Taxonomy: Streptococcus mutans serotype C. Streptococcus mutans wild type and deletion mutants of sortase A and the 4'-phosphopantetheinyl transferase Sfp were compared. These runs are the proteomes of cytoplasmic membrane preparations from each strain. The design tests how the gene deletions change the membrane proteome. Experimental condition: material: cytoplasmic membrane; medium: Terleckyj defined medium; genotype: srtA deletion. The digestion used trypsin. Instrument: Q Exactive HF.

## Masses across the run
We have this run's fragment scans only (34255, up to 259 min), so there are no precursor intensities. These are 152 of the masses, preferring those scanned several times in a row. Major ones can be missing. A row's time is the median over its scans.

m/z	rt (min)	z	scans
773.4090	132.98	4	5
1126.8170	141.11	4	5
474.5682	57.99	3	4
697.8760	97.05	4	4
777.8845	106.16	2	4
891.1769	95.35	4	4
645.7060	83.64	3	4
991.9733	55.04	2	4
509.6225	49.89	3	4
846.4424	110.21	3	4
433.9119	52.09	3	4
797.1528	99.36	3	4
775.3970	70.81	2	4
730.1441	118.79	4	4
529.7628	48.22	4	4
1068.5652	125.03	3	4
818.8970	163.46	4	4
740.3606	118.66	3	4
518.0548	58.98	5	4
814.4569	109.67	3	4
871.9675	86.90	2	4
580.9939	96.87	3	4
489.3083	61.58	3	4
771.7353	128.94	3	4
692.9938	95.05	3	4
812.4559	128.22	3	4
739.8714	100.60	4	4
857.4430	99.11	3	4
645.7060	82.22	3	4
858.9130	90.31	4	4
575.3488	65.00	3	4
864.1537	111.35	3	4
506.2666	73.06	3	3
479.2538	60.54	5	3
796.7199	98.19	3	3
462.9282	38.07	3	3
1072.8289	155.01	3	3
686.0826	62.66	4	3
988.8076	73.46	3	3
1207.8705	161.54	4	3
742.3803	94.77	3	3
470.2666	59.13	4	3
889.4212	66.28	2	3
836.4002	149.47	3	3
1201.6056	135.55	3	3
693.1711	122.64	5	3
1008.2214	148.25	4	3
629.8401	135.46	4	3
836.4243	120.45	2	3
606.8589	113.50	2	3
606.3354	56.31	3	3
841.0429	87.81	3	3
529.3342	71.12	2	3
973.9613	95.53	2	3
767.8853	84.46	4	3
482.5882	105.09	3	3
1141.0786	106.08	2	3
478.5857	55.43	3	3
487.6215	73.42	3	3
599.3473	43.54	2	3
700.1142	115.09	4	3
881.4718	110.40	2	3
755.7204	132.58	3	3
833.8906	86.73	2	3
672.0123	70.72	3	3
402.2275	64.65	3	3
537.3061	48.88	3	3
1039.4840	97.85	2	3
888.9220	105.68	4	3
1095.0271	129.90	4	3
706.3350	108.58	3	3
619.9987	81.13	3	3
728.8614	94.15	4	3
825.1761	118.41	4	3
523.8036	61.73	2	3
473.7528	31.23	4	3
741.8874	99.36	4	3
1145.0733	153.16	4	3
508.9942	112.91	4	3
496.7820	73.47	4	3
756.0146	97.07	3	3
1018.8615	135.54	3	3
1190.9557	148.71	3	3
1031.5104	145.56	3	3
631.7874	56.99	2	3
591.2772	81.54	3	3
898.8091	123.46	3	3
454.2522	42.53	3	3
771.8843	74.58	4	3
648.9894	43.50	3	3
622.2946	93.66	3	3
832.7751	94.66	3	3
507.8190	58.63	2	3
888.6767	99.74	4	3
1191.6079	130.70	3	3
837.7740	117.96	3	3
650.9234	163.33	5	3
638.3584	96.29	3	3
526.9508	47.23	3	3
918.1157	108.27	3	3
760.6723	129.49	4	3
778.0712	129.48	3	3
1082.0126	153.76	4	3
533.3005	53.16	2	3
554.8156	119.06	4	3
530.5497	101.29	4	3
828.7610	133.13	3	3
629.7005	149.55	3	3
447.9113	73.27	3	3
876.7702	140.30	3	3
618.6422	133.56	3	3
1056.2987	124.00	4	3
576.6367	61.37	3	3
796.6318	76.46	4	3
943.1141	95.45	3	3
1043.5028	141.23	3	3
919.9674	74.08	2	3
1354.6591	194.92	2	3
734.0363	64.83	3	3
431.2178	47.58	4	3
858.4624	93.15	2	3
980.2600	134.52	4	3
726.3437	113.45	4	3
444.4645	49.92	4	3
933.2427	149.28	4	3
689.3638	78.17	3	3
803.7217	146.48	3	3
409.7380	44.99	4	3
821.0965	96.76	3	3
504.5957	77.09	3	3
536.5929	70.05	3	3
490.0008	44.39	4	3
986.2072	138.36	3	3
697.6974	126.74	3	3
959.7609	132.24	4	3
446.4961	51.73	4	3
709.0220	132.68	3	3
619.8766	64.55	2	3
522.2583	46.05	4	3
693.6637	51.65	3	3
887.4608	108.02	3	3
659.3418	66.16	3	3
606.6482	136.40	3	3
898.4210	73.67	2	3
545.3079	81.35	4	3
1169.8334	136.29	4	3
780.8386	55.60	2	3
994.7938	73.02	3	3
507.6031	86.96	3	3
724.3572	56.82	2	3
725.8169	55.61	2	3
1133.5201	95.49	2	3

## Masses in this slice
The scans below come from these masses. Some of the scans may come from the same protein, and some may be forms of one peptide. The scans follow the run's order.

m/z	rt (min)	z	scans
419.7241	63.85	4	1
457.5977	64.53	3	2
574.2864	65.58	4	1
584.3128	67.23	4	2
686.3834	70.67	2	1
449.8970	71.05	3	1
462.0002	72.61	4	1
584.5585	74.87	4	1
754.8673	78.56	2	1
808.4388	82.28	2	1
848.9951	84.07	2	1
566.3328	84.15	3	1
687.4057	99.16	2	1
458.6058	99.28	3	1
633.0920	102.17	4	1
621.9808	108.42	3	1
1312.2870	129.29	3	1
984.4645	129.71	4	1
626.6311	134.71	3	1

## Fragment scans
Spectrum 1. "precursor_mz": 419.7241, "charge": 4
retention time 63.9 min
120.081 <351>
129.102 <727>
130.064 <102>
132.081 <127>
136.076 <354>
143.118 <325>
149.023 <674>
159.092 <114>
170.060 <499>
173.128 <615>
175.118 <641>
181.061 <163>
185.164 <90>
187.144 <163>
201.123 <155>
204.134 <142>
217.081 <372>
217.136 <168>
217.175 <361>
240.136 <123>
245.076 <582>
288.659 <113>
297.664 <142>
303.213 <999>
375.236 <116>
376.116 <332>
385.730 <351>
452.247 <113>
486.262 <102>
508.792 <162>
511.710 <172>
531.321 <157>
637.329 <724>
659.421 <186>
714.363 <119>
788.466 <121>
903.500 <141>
Candidate: DEMIAVLDEKLDKR as its M+1 isotope (confidence 0.99)
From: ABC transporter, membrane protein (SMU_248, Q8DW31)
Peak assignments: 175.12 (y1), 217.08 (a2), 245.08 (b2), 303.21 (y2), 376.12 (b3), 385.73 (y6-H2O²⁺), 452.25 (y7²⁺), 508.79 (y8²⁺), 531.32 (y4), 659.42 (y5), 788.47 (y6), 903.50 (y7)

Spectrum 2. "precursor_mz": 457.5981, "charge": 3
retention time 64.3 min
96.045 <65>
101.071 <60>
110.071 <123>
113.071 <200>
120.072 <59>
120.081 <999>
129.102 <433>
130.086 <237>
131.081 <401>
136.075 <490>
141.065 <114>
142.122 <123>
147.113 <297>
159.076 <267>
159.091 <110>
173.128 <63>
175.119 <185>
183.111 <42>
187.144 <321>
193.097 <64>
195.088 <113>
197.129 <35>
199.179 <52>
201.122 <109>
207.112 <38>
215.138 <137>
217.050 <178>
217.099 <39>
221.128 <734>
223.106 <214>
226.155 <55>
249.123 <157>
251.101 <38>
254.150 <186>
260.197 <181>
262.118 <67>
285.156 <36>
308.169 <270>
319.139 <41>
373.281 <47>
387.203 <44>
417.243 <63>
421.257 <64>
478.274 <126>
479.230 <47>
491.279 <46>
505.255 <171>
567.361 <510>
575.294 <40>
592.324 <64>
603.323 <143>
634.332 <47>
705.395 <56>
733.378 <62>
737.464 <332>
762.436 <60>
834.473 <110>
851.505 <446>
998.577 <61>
Candidate: GTLTFNGIGHIIK (confidence 0.99)
From: ABC transporter, membrane protein (SMU_248, Q8DW31)
Peak assignments: 110.07 (H immonium), 120.08 (F immonium), 129.10 (y1-H2O), 130.09 (y1-NH3), 131.08 (a2), 141.07 (b2-H2O), 147.11 (y1), 159.08 (b2), 187.14 (y3²⁺), 195.09 (internal-GH), 197.13 (internal-TL-H2O), 215.14 (internal-TL), 221.13 (internal-TF-CO), 249.12 (internal-TF), 254.15 (b3-H2O), 260.20 (y2), 262.12 (internal-FN), 285.16 (internal-NGI), 308.17 (internal-IGH), 319.14 (internal-FNG), 373.28 (y3), 421.26 (internal-IGHI), 491.28 (y9-NH3²⁺), 567.36 (y5), 737.46 (y7), 851.51 (y8), 998.58 (y9)

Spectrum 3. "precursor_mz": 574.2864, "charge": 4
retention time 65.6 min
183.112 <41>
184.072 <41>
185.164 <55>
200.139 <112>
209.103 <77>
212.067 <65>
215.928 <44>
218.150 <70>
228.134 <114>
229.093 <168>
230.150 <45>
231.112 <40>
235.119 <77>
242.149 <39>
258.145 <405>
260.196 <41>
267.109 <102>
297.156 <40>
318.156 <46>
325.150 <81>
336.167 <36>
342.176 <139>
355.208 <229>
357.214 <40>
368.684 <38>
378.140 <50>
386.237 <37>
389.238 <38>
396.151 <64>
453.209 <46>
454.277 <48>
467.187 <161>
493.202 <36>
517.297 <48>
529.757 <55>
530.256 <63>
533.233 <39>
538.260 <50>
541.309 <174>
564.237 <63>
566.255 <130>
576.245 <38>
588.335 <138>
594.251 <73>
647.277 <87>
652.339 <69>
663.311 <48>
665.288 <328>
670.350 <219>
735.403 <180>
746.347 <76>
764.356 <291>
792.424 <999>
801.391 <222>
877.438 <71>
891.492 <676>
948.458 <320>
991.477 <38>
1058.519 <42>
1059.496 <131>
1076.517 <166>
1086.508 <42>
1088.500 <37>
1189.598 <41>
Candidate: TPHEEAVLNNIQFMESVHAK (confidence 0.99)
From: Ribonucleoside-diphosphate reductase subunit beta (nrdG, Q8DV43)
Peak assignments: 200.14 (y2-H2O), 218.15 (y2), 318.16 (b3-H2O), 336.17 (b3), 342.18 (internal-LNN), 355.21 (y3), 378.14 (internal-HEE-H2O), 396.15 (internal-HEE), 453.21 (internal-ESVH), 454.28 (y4), 467.19 (internal-HEEA), 493.20 (internal-PHEE), 529.76 (y9-H2O²⁺), 530.26 (y9-H2O²⁺ iso1), 541.31 (y5), 564.24 (internal-PHEEA), 566.26 (a5), 576.25 (b5-H2O), 594.25 (b5), 647.28 (b6-H2O), 663.31 (internal-PHEEAV), 665.29 (b6), 670.35 (y6), 746.35 (b7-H2O), 764.36 (b7), 801.39 (y7), 877.44 (b8), 948.46 (y8), 991.48 (b9), 1059.50 (y9-NH3), 1076.52 (y9), 1088.50 (b10-NH3), 1189.60 (y10)

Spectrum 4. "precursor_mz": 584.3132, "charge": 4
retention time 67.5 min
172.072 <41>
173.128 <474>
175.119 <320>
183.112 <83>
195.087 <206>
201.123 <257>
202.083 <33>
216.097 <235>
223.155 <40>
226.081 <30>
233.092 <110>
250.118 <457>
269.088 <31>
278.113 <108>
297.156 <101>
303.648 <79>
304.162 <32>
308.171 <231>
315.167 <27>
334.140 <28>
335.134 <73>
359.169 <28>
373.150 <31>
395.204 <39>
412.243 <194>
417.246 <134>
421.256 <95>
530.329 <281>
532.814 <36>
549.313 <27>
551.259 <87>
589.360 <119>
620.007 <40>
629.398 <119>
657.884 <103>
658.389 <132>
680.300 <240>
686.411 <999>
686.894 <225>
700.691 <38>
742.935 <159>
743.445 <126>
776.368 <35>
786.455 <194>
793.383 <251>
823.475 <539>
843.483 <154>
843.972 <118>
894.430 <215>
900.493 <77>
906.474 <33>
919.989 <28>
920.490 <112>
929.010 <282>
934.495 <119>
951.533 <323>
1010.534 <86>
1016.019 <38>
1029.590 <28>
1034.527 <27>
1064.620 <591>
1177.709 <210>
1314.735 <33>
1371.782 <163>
Candidate: VTNYGNNSIGHILQHGVILER (confidence 0.99)
From: ABC transporter, membrane protein (SMU_248, Q8DW31)
Peak assignments: 172.07 (internal-GN), 173.13 (a2), 175.12 (y1), 183.11 (b2-H2O), 195.09 (internal-GH), 201.12 (b2), 202.08 (internal-NS), 216.10 (internal-TN), 250.12 (internal-NY-CO), 278.11 (internal-NY), 297.16 (b3-H2O), 304.16 (y2), 308.17 (internal-IGH), 315.17 (b3), 335.13 (internal-NYG), 395.20 (internal-SIGH), 412.24 (y7²⁺), 417.25 (y3), 421.26 (internal-IGHI), 530.33 (y4), 532.81 (y9²⁺), 589.36 (y10²⁺), 629.40 (y5), 657.88 (y11²⁺), 658.39 (y11²⁺ iso1), 686.41 (y6), 742.94 (y13²⁺), 786.46 (y14²⁺), 823.48 (y7), 843.48 (y15²⁺), 900.49 (y16²⁺), 920.49 (y17-NH3²⁺), 929.01 (y17²⁺), 951.53 (y8), 1010.53 (y18²⁺), 1064.62 (y9), 1177.71 (y10), 1371.78 (y12)
Another precursor seems to contribute: AGFTLEFNDR/2 at m/z 585.28, with 551.26 (y4), 680.30 (y5), 793.38 (y6), 894.43 (y7)

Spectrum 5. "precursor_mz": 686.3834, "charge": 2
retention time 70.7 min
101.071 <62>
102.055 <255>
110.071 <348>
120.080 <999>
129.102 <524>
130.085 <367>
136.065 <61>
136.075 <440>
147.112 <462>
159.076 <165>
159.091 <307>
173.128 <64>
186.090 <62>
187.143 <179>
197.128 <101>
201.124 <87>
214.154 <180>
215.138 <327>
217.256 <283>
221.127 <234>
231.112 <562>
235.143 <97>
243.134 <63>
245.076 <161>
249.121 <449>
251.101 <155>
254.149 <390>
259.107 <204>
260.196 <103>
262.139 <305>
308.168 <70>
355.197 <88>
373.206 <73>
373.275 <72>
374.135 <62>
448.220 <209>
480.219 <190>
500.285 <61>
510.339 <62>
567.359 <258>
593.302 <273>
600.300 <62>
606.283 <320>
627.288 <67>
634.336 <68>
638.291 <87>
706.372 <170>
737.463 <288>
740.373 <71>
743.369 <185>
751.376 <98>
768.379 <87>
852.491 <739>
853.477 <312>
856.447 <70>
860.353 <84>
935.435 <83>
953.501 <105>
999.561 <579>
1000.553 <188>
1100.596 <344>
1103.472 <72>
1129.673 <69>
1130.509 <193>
Relative to scan 2, this peptide measures about 0.98 Da heavier. Recurring here: scan 2's b2, y1, y2, y3, y5 and y7. Moved by the same mass: that scan's y8 to 852.49, y9 to 999.56.
Candidate: GTLTFN(deam)GIGHIIK (confidence 0.99)
From: ABC transporter, membrane protein (SMU_248, Q8DW31)
Peak assignments: 110.07 (H immonium), 120.08 (F immonium), 129.10 (y1-H2O), 130.09 (y1-NH3), 147.11 (y1), 159.08 (b2), 254.15 (b3-H2O), 260.20 (y2), 308.17 (internal-IGH), 355.20 (b4-H2O), 373.21 (b4), 373.28 (y3), 500.29 (y9²⁺), 510.34 (y4), 567.36 (y5), 737.46 (y7), 852.49 (y8), 999.56 (y9), 1100.60 (y10)

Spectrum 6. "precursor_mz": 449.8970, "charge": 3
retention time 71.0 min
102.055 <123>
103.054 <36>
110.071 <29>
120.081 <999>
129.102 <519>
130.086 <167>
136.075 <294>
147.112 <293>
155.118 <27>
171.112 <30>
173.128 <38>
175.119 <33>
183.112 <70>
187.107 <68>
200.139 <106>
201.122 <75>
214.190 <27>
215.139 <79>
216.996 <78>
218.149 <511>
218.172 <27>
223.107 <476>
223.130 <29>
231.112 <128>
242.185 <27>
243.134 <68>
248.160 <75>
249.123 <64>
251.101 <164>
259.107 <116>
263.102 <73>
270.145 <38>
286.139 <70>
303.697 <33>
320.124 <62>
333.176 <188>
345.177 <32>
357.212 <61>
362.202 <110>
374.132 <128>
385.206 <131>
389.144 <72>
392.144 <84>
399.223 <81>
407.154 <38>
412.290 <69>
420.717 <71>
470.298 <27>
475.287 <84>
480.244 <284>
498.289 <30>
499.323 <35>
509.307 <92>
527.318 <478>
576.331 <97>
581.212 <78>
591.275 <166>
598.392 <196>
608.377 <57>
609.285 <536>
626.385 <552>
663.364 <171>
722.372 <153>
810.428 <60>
Candidate: SYSSIFSTLNTK (confidence 0.99)
From: Ribonucleoside-diphosphate reductase subunit beta (nrdG, Q8DV43)
Peak assignments: 120.08 (F immonium), 129.10 (y1-H2O), 130.09 (y1-NH3), 136.08 (Y immonium), 147.11 (y1), 223.11 (a2), 248.16 (y2), 251.10 (b2), 320.12 (b3-H2O), 345.18 (y3-NH3), 362.20 (y3), 407.15 (b4-H2O), 475.29 (y4), 576.33 (y5), 663.36 (y6), 810.43 (y7)
Another precursor seems to contribute: KLGLDVIEFDAK/3 at m/z 449.92, with 218.15 (y2), 242.19 (b2), 333.18 (y3), 412.29 (b4), 480.24 (y4), 527.32 (b5), 609.29 (y5), 626.39 (b6), 722.37 (y6)

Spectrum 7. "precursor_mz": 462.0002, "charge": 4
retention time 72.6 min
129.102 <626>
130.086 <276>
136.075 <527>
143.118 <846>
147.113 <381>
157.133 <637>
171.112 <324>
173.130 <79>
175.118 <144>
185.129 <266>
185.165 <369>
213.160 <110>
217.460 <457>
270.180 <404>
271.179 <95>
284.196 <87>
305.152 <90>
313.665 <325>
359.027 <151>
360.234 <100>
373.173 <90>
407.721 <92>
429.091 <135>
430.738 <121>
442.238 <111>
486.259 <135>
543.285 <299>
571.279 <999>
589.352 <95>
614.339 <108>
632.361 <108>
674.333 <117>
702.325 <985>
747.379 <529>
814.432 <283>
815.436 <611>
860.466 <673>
Candidate: AVRDEMIAVLDEKLDK (confidence 0.99)
From: ABC transporter, membrane protein (SMU_248, Q8DW31)
Peak assignments: 129.10 (y1-H2O), 130.09 (y1-NH3), 143.12 (a2), 147.11 (y1), 157.13 (internal-IA-CO), 171.11 (b2), 185.13 (internal-IA), 185.17 (internal-VL-CO), 213.16 (internal-VL), 284.20 (internal-IAV), 430.74 (y7²⁺), 442.24 (b4), 543.29 (a5), 571.28 (b5), 614.34 (y5-H2O), 632.36 (y5), 702.33 (b6), 747.38 (y6), 860.47 (y7)

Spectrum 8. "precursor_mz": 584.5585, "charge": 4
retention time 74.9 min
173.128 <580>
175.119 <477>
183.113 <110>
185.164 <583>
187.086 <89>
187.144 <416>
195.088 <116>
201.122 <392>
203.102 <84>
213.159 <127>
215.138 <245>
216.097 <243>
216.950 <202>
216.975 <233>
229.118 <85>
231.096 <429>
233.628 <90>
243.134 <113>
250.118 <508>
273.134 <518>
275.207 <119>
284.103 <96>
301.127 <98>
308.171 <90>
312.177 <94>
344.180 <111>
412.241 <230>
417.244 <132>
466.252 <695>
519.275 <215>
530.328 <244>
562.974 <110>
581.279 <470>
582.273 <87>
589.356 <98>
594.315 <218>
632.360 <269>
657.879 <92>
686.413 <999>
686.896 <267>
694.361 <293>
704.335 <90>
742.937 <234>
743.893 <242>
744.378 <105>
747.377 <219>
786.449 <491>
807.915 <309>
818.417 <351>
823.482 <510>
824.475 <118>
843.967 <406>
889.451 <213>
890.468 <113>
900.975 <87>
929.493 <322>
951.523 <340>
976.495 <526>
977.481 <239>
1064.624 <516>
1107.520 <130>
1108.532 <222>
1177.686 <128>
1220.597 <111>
Relative to scan 4, the neutral mass is about 0.98 Da heavier. Shared peaks include scan 4's y7²⁺, y8, y9, y10, y10²⁺, y11²⁺, y13²⁺ and y14²⁺. Moved by the same mass, divided by the ion's charge: scan 4's y15²⁺ to 843.97, y16²⁺ to 900.98, y17²⁺ to 929.49.
Candidate: VTNYGNN(deam)SIGHILQHGVILER (confidence 0.85); VTNYGN(deam)NSIGHILQHGVILER (confidence 0.10)
Too few site-determining ions to place the modification firmly.
From: ABC transporter, membrane protein (SMU_248, Q8DW31)
Peak assignments under the best match: 173.13 (a2), 175.12 (y1), 183.11 (b2-H2O), 201.12 (b2), 308.17 (internal-IGH), 412.24 (y7²⁺), 417.24 (y3), 530.33 (y4), 562.97 (y15³⁺), 589.36 (y10²⁺), 657.88 (y11²⁺), 686.41 (y6), 742.94 (y13²⁺), 786.45 (y14²⁺), 823.48 (y7), 843.97 (y15²⁺), 900.98 (y16²⁺), 929.49 (y17²⁺), 951.52 (y8), 1064.62 (y9), 1177.69 (y10)

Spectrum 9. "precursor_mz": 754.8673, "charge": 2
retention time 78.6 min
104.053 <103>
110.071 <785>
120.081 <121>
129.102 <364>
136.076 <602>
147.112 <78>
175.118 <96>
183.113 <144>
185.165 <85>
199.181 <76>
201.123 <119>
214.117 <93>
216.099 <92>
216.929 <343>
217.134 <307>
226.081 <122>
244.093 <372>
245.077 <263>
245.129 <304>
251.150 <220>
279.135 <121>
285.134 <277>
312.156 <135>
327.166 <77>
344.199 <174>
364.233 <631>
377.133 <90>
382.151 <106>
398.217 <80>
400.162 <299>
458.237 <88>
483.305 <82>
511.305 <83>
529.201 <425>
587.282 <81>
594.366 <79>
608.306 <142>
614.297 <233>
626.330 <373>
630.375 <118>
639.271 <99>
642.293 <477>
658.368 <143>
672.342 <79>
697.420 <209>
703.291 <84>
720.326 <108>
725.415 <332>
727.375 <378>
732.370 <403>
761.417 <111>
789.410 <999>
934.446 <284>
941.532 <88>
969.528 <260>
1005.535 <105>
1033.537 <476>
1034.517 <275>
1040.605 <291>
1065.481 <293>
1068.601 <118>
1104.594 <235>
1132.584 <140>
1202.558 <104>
Candidate: ARVM(ox)ALMPFVNED (confidence 0.90)
From: Small ribosomal subunit protein bS18 (rpsR, P66474)
Peak assignments: 104.05 (M immonium), 120.08 (F immonium), 245.08 (y2-H2O), 377.13 (y3), 630.38 (a6), 658.37 (b6), 703.29 (y6-NH3), 720.33 (y6), 725.42 (b7-CH4SO), 761.42 (a7), 789.41 (b7), 1005.54 (a9), 1033.54 (b9), 1068.60 (b10-CH4SO), 1132.58 (b10)

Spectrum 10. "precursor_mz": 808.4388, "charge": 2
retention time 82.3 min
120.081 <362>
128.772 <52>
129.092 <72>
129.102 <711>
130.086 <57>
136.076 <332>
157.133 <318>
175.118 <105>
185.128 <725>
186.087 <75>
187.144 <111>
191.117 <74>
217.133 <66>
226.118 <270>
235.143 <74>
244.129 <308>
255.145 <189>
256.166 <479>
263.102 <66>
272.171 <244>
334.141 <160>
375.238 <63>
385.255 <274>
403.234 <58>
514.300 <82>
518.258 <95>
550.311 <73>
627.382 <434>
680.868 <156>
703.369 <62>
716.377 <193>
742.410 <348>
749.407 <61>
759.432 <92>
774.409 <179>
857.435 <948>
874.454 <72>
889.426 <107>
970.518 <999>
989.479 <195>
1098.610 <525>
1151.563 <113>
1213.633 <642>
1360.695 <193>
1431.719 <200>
Candidate: LAAFDKIDDLELPR (confidence 0.99)
From: ABC transporter, membrane protein (SMU_248, Q8DW31)
Peak assignments: 120.08 (F immonium), 157.13 (a2), 175.12 (y1), 185.13 (b2), 244.13 (internal-DK), 255.15 (y2-NH3), 256.17 (b3), 263.10 (internal-FD), 272.17 (y2), 334.14 (internal-AFD), 375.24 (a4), 385.26 (y3), 403.23 (b4), 514.30 (y4), 518.26 (b5), 627.38 (y5), 680.87 (y11²⁺), 716.38 (y12²⁺), 742.41 (y6), 759.43 (b7), 857.44 (y7), 874.45 (b8), 970.52 (y8), 989.48 (b9), 1098.61 (y9), 1213.63 (y10), 1360.70 (y11), 1431.72 (y12)

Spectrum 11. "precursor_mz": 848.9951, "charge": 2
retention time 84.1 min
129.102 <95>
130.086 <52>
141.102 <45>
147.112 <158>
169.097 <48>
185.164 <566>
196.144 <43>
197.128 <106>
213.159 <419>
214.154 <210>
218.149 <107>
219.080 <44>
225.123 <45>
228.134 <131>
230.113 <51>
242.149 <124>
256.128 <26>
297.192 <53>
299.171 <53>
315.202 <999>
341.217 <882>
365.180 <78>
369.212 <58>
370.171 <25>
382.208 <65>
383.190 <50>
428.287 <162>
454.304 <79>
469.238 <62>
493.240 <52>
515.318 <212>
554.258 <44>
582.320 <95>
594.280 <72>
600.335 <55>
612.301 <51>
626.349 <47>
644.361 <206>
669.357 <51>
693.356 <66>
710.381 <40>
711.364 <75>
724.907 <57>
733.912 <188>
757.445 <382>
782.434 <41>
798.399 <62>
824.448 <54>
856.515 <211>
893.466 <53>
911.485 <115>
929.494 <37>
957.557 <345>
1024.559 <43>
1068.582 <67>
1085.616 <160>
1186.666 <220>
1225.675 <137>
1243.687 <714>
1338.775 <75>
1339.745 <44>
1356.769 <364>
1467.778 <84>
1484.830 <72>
Candidate: LVQLGTQTVLESLPAK (confidence 0.99)
From: ABC transporter, membrane protein (SMU_248, Q8DW31)
Peak assignments: 129.10 (y1-H2O), 130.09 (y1-NH3), 141.10 (internal-PA-CO), 147.11 (y1), 169.10 (internal-PA), 185.16 (a2), 213.16 (b2), 214.15 (internal-QL-CO), 218.15 (y2), 228.13 (internal-VQ), 230.11 (internal-TQ), 242.15 (internal-QL), 297.19 (y3-H2O), 299.17 (internal-QLG), 315.20 (y3), 341.22 (b3), 369.21 (internal-SLPA), 428.29 (y4), 454.30 (b4), 515.32 (y5), 626.35 (y6-H2O), 644.36 (y6), 733.91 (y14-H2O²⁺), 757.45 (y7), 824.45 (b8-NH3), 856.52 (y8), 957.56 (y9), 1068.58 (y10-NH3), 1085.62 (y10), 1186.67 (y11), 1225.68 (y12-H2O), 1243.69 (y12), 1339.75 (y13-NH3), 1356.77 (y13), 1484.83 (y14)

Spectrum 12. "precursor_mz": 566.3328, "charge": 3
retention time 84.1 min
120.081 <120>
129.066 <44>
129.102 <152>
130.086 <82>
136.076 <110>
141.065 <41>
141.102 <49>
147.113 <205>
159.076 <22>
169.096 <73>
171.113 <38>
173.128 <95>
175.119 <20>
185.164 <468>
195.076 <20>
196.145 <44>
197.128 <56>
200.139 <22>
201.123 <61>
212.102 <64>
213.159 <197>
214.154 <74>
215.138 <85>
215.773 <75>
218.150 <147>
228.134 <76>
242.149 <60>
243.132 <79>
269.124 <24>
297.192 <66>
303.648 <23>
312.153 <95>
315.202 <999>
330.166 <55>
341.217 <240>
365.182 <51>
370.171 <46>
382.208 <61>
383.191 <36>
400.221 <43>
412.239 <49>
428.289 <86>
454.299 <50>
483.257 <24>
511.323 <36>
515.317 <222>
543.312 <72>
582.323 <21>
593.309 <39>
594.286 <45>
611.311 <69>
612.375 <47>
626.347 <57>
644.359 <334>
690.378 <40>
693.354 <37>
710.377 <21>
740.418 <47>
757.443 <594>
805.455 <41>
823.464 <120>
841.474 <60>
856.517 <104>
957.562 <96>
Same neutral mass as scan 11, at another charge and at about the same time. The peaks in common include that scan's y2, y3, y4, y5, y6, y7, y8 and y9.
Candidate: LVQLGTQTVLESLPAK (confidence 0.99)
From: ABC transporter, membrane protein (SMU_248, Q8DW31)
Peak assignments: 129.10 (y1-H2O), 130.09 (y1-NH3), 141.07 (internal-GT-H2O), 141.10 (internal-PA-CO), 147.11 (y1), 159.08 (internal-GT), 169.10 (internal-PA), 171.11 (internal-LG), 185.16 (a2), 200.14 (y2-H2O), 201.12 (y2-NH3), 213.16 (b2), 214.15 (internal-QL-CO), 215.14 (internal-LE-CO), 218.15 (y2), 228.13 (internal-VQ), 242.15 (internal-QL), 243.13 (internal-LE), 297.19 (y3-H2O), 312.15 (internal-LES-H2O), 315.20 (y3), 330.17 (internal-LES), 341.22 (b3), 400.22 (internal-QLGT), 428.29 (y4), 454.30 (b4), 511.32 (b5), 515.32 (y5), 543.31 (y10²⁺), 612.38 (b6), 626.35 (y6-H2O), 644.36 (y6), 757.44 (y7), 823.46 (b8-H2O), 841.47 (b8), 856.52 (y8), 957.56 (y9)

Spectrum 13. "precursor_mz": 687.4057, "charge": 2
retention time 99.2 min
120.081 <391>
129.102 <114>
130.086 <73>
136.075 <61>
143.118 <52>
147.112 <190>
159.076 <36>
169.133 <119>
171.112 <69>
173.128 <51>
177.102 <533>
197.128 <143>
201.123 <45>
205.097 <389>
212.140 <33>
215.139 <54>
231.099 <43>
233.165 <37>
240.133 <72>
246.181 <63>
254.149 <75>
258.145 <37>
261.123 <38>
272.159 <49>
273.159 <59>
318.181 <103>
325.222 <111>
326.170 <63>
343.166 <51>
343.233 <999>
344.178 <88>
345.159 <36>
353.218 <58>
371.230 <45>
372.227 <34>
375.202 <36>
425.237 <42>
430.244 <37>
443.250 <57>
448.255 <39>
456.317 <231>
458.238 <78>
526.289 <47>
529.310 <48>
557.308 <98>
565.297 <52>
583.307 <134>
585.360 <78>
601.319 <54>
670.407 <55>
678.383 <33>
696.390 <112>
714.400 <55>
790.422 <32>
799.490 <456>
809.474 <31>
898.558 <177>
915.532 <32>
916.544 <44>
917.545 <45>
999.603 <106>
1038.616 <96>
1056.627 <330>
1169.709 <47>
Candidate: GFLGTVITEIPVK (confidence 0.99)
From: ABC transporter, membrane protein (SMU_248, Q8DW31)
Peak assignments: 120.08 (F immonium), 129.10 (y1-H2O), 130.09 (y1-NH3), 143.12 (internal-LG-CO), 147.11 (y1), 159.08 (internal-GT), 169.13 (internal-PV-CO), 171.11 (internal-LG), 173.13 (internal-TV-CO), 177.10 (a2), 197.13 (internal-PV), 201.12 (internal-TV), 205.10 (b2), 215.14 (internal-IT), 231.10 (internal-TE), 240.13 (internal-GTV-H2O), 246.18 (y2), 254.15 (internal-LGT-H2O), 258.15 (internal-GTV), 272.16 (internal-LGT), 318.18 (b3), 325.22 (y3-H2O), 326.17 (internal-ITE-H2O), 343.23 (y3), 344.18 (internal-ITE), 371.23 (internal-LGTV), 375.20 (b4), 443.25 (internal-VITE), 456.32 (y4), 458.24 (b5-H2O), 557.31 (b6-H2O), 585.36 (y5), 799.49 (y7), 898.56 (y8), 999.60 (y9), 1038.62 (y10-H2O), 1056.63 (y10), 1169.71 (y11)

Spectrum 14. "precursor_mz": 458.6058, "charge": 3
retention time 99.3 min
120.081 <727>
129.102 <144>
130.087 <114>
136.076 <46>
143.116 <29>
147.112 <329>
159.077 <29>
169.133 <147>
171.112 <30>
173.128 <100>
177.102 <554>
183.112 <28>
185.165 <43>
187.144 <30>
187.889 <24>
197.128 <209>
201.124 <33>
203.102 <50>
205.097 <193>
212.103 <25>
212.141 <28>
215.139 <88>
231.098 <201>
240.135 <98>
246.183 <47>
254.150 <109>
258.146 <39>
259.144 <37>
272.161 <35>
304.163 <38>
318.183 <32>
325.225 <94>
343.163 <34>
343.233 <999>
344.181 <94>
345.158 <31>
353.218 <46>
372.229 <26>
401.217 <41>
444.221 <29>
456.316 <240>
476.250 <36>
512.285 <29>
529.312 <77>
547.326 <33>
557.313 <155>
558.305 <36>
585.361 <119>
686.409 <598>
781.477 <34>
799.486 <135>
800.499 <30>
The same neutral mass as scan 13, at another charge and at about the same time. The peaks in common include that scan's b2, b3, y1, y2, y3, y4, y5 and y7.
Candidate: GFLGTVITEIPVK (confidence 0.99)
From: ABC transporter, membrane protein (SMU_248, Q8DW31)
Peak assignments: 120.08 (F immonium), 129.10 (y1-H2O), 130.09 (y1-NH3), 143.12 (internal-LG-CO), 147.11 (y1), 159.08 (internal-GT), 169.13 (internal-PV-CO), 171.11 (internal-LG), 173.13 (internal-TV-CO), 177.10 (a2), 183.11 (internal-TV-H2O), 187.14 (internal-IT-CO), 197.13 (internal-PV), 201.12 (internal-TV), 203.10 (internal-TE-CO), 205.10 (b2), 215.14 (internal-IT), 231.10 (internal-TE), 240.14 (internal-GTV-H2O), 246.18 (y2), 254.15 (internal-LGT-H2O), 258.15 (internal-GTV), 272.16 (internal-LGT), 318.18 (b3), 325.23 (y3-H2O), 343.23 (y3), 344.18 (internal-ITE), 456.32 (y4), 476.25 (b5), 557.31 (b6-H2O), 585.36 (y5), 686.41 (y6), 781.48 (y7-H2O), 799.49 (y7)

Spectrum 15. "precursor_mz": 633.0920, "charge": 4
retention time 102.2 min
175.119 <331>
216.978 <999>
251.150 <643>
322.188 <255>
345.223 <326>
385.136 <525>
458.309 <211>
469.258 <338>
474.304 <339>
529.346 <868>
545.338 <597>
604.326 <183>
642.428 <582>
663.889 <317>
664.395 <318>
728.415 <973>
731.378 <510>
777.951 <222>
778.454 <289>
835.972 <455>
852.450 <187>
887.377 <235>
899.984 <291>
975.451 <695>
Candidate: HLAFYVEDVEASRQELIALGIR (confidence 0.99)
From: Glyoxalase (IGS65_002710, A0A0D6A7M2)
Peak assignments: 175.12 (y1), 251.15 (b2), 322.19 (b3), 345.22 (y3), 458.31 (y4), 469.26 (b4), 529.35 (y5), 642.43 (y6), 663.89 (y12²⁺), 664.40 (y12²⁺ iso1), 728.42 (y13²⁺), 731.38 (b6), 777.95 (y14²⁺), 778.45 (y14²⁺ iso1), 899.98 (y16²⁺), 975.45 (b8)

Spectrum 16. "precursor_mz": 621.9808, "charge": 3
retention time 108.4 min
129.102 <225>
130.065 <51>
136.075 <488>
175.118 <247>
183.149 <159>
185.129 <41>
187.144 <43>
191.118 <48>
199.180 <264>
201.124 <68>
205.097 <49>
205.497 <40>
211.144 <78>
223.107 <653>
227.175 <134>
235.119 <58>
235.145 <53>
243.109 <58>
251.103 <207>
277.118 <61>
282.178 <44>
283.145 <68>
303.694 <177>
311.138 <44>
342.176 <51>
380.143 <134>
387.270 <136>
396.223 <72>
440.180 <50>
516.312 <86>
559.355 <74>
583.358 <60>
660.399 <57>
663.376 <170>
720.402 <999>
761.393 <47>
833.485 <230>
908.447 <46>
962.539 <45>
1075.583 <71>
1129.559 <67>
Candidate: SYEFYVNQLGFEVIR (confidence 0.99)
From: Glyoxalase (IGS65_002710, A0A0D6A7M2)
Peak assignments: 136.08 (Y immonium), 175.12 (y1), 205.10 (internal-GF), 223.11 (a2), 243.11 (internal-NQ), 251.10 (b2), 277.12 (internal-EF), 283.15 (internal-FY-CO), 311.14 (internal-FY), 342.18 (internal-VNQ), 380.14 (b3), 387.27 (y3), 440.18 (internal-YEF), 516.31 (y4), 663.38 (y5), 720.40 (y6), 833.49 (y7), 1075.58 (y9)

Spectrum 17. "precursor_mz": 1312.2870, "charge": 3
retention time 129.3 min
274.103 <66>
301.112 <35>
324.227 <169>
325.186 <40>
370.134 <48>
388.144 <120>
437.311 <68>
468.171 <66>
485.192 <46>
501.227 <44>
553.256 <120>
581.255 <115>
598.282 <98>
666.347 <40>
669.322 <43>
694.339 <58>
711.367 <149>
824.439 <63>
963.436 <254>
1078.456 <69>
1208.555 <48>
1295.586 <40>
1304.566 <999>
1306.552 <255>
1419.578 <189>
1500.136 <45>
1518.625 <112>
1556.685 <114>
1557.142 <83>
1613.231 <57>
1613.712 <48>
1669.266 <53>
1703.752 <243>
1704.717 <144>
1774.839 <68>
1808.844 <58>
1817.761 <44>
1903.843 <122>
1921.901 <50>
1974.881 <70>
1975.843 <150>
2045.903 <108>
Candidate: SDANPILLIDENEVTAGHAASIGQVDPEDMYYLMSR (confidence 0.90)
From: ABC transporter, membrane protein (SMU_248, Q8DW31)
Peak assignments: 274.10 (b3), 301.11 (internal-DAN), 324.23 (internal-PIL), 325.19 (internal-NPI), 370.13 (b4-H2O), 388.14 (b4), 437.31 (internal-PILL), 468.17 (b5-NH3), 485.19 (b5), 581.26 (b6-NH3), 598.28 (b6), 669.32 (y5), 694.34 (b7-NH3), 711.37 (b7), 824.44 (b8), 963.44 (y7), 1078.46 (y8), 1304.57 (y10), 1419.58 (y11), 1518.63 (y12), 1669.27 (y30²⁺), 1703.75 (y14), 1903.84 (y16), 1974.88 (y17), 2045.90 (y18)

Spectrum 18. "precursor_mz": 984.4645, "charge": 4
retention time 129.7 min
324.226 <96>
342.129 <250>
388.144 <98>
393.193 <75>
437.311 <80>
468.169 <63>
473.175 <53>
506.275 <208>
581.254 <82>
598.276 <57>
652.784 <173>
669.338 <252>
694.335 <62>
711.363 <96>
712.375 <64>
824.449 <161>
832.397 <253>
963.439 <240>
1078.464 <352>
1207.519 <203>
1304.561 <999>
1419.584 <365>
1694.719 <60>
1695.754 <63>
The same neutral mass as scan 17, in a different charge state and at about the same time. Recurring here: scan 17's b6, b7, b8, y5, y7, y8, y10 and y11.
Candidate: SDANPILLIDENEVTAGHAASIGQVDPEDMYYLMSR (confidence 0.90)
From: ABC transporter, membrane protein (SMU_248, Q8DW31)
Peak assignments: 324.23 (internal-PIL), 342.13 (internal-DPE), 388.14 (b4), 393.19 (y3), 437.31 (internal-PILL), 468.17 (b5-NH3), 506.28 (y4), 581.25 (b6-NH3), 598.28 (b6), 652.78 (y10²⁺), 669.34 (y5), 694.34 (b7-NH3), 711.36 (b7), 824.45 (b8), 832.40 (y6), 963.44 (y7), 1078.46 (y8), 1207.52 (y9), 1304.56 (y10), 1419.58 (y11)

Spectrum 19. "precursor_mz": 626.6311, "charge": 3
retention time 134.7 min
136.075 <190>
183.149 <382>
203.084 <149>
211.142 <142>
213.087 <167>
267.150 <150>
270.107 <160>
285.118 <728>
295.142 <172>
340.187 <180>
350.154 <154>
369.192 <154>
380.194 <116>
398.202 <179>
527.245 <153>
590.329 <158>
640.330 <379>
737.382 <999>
Candidate: MAFFFDPDGLPLELHE (confidence 0.90)
From: Glyoxalase (IGS65_002710, A0A0D6A7M2)
Peak assignments: 183.15 (internal-LP-CO), 203.08 (b2), 211.14 (internal-LP), 213.09 (internal-DP), 267.15 (internal-FF-CO), 270.11 (internal-PDG), 285.12 (y2), 295.14 (internal-FF), 340.19 (internal-PLE), 350.15 (b3), 369.19 (y6²⁺), 380.19 (y3-H2O), 398.20 (y3), 527.25 (y4), 590.33 (internal-PLELH), 640.33 (y5), 737.38 (y6)

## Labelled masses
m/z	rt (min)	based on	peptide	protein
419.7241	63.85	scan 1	DEMIAVLDEKLDKR as its M+1 isotope	ABC transporter, membrane protein (Q8DW31)
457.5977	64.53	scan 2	GTLTFNGIGHIIK	ABC transporter, membrane protein (Q8DW31)
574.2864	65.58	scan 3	TPHEEAVLNNIQFMESVHAK	nrdG
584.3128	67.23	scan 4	VTNYGNNSIGHILQHGVILER	ABC transporter, membrane protein (Q8DW31)
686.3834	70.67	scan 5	GTLTFN(deam)GIGHIIK	ABC transporter, membrane protein (Q8DW31)
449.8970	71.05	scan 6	SYSSIFSTLNTK	nrdG
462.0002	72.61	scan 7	AVRDEMIAVLDEKLDK	ABC transporter, membrane protein (Q8DW31)
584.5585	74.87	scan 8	VTNYGNN(deam)SIGHILQHGVILER (site uncertain)	ABC transporter, membrane protein (Q8DW31)
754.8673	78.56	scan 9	ARVM(ox)ALMPFVNED	rpsR
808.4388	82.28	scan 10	LAAFDKIDDLELPR	ABC transporter, membrane protein (Q8DW31)
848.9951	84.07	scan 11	LVQLGTQTVLESLPAK	ABC transporter, membrane protein (Q8DW31)
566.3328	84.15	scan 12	LVQLGTQTVLESLPAK	ABC transporter, membrane protein (Q8DW31)
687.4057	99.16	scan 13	GFLGTVITEIPVK	ABC transporter, membrane protein (Q8DW31)
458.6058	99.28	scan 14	GFLGTVITEIPVK	ABC transporter, membrane protein (Q8DW31)
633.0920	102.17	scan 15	HLAFYVEDVEASRQELIALGIR	Glyoxalase (A0A0D6A7M2)
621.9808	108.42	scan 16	SYEFYVNQLGFEVIR	Glyoxalase (A0A0D6A7M2)
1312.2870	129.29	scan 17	SDANPILLIDENEVTAGHAASIGQVDPEDMYYLMSR	ABC transporter, membrane protein (Q8DW31)
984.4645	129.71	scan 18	SDANPILLIDENEVTAGHAASIGQVDPEDMYYLMSR	ABC transporter, membrane protein (Q8DW31)
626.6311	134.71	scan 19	MAFFFDPDGLPLELHE	Glyoxalase (A0A0D6A7M2)

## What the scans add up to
- Scans 1, 2, 4, 5, 7, 8, 10, 11, 12, 13, 14, 17 and 18: 8 peptides of ABC transporter, membrane protein (SMU_248, Q8DW31). These scans cover residues 24-37, 74-89, 287-320, 342-377 and 391-420 of its 420 residues.
- Scans 3 and 6: 2 peptides of Ribonucleoside-diphosphate reductase subunit beta (nrdG, Q8DV43). These scans cover residues 83-114 of its 319 residues.
- Scans 15, 16 and 19: 3 peptides of Glyoxalase (IGS65_002710, A0A0D6A7M2). These scans cover residues 19-33, 84-105 and 119-134 of its 134 residues.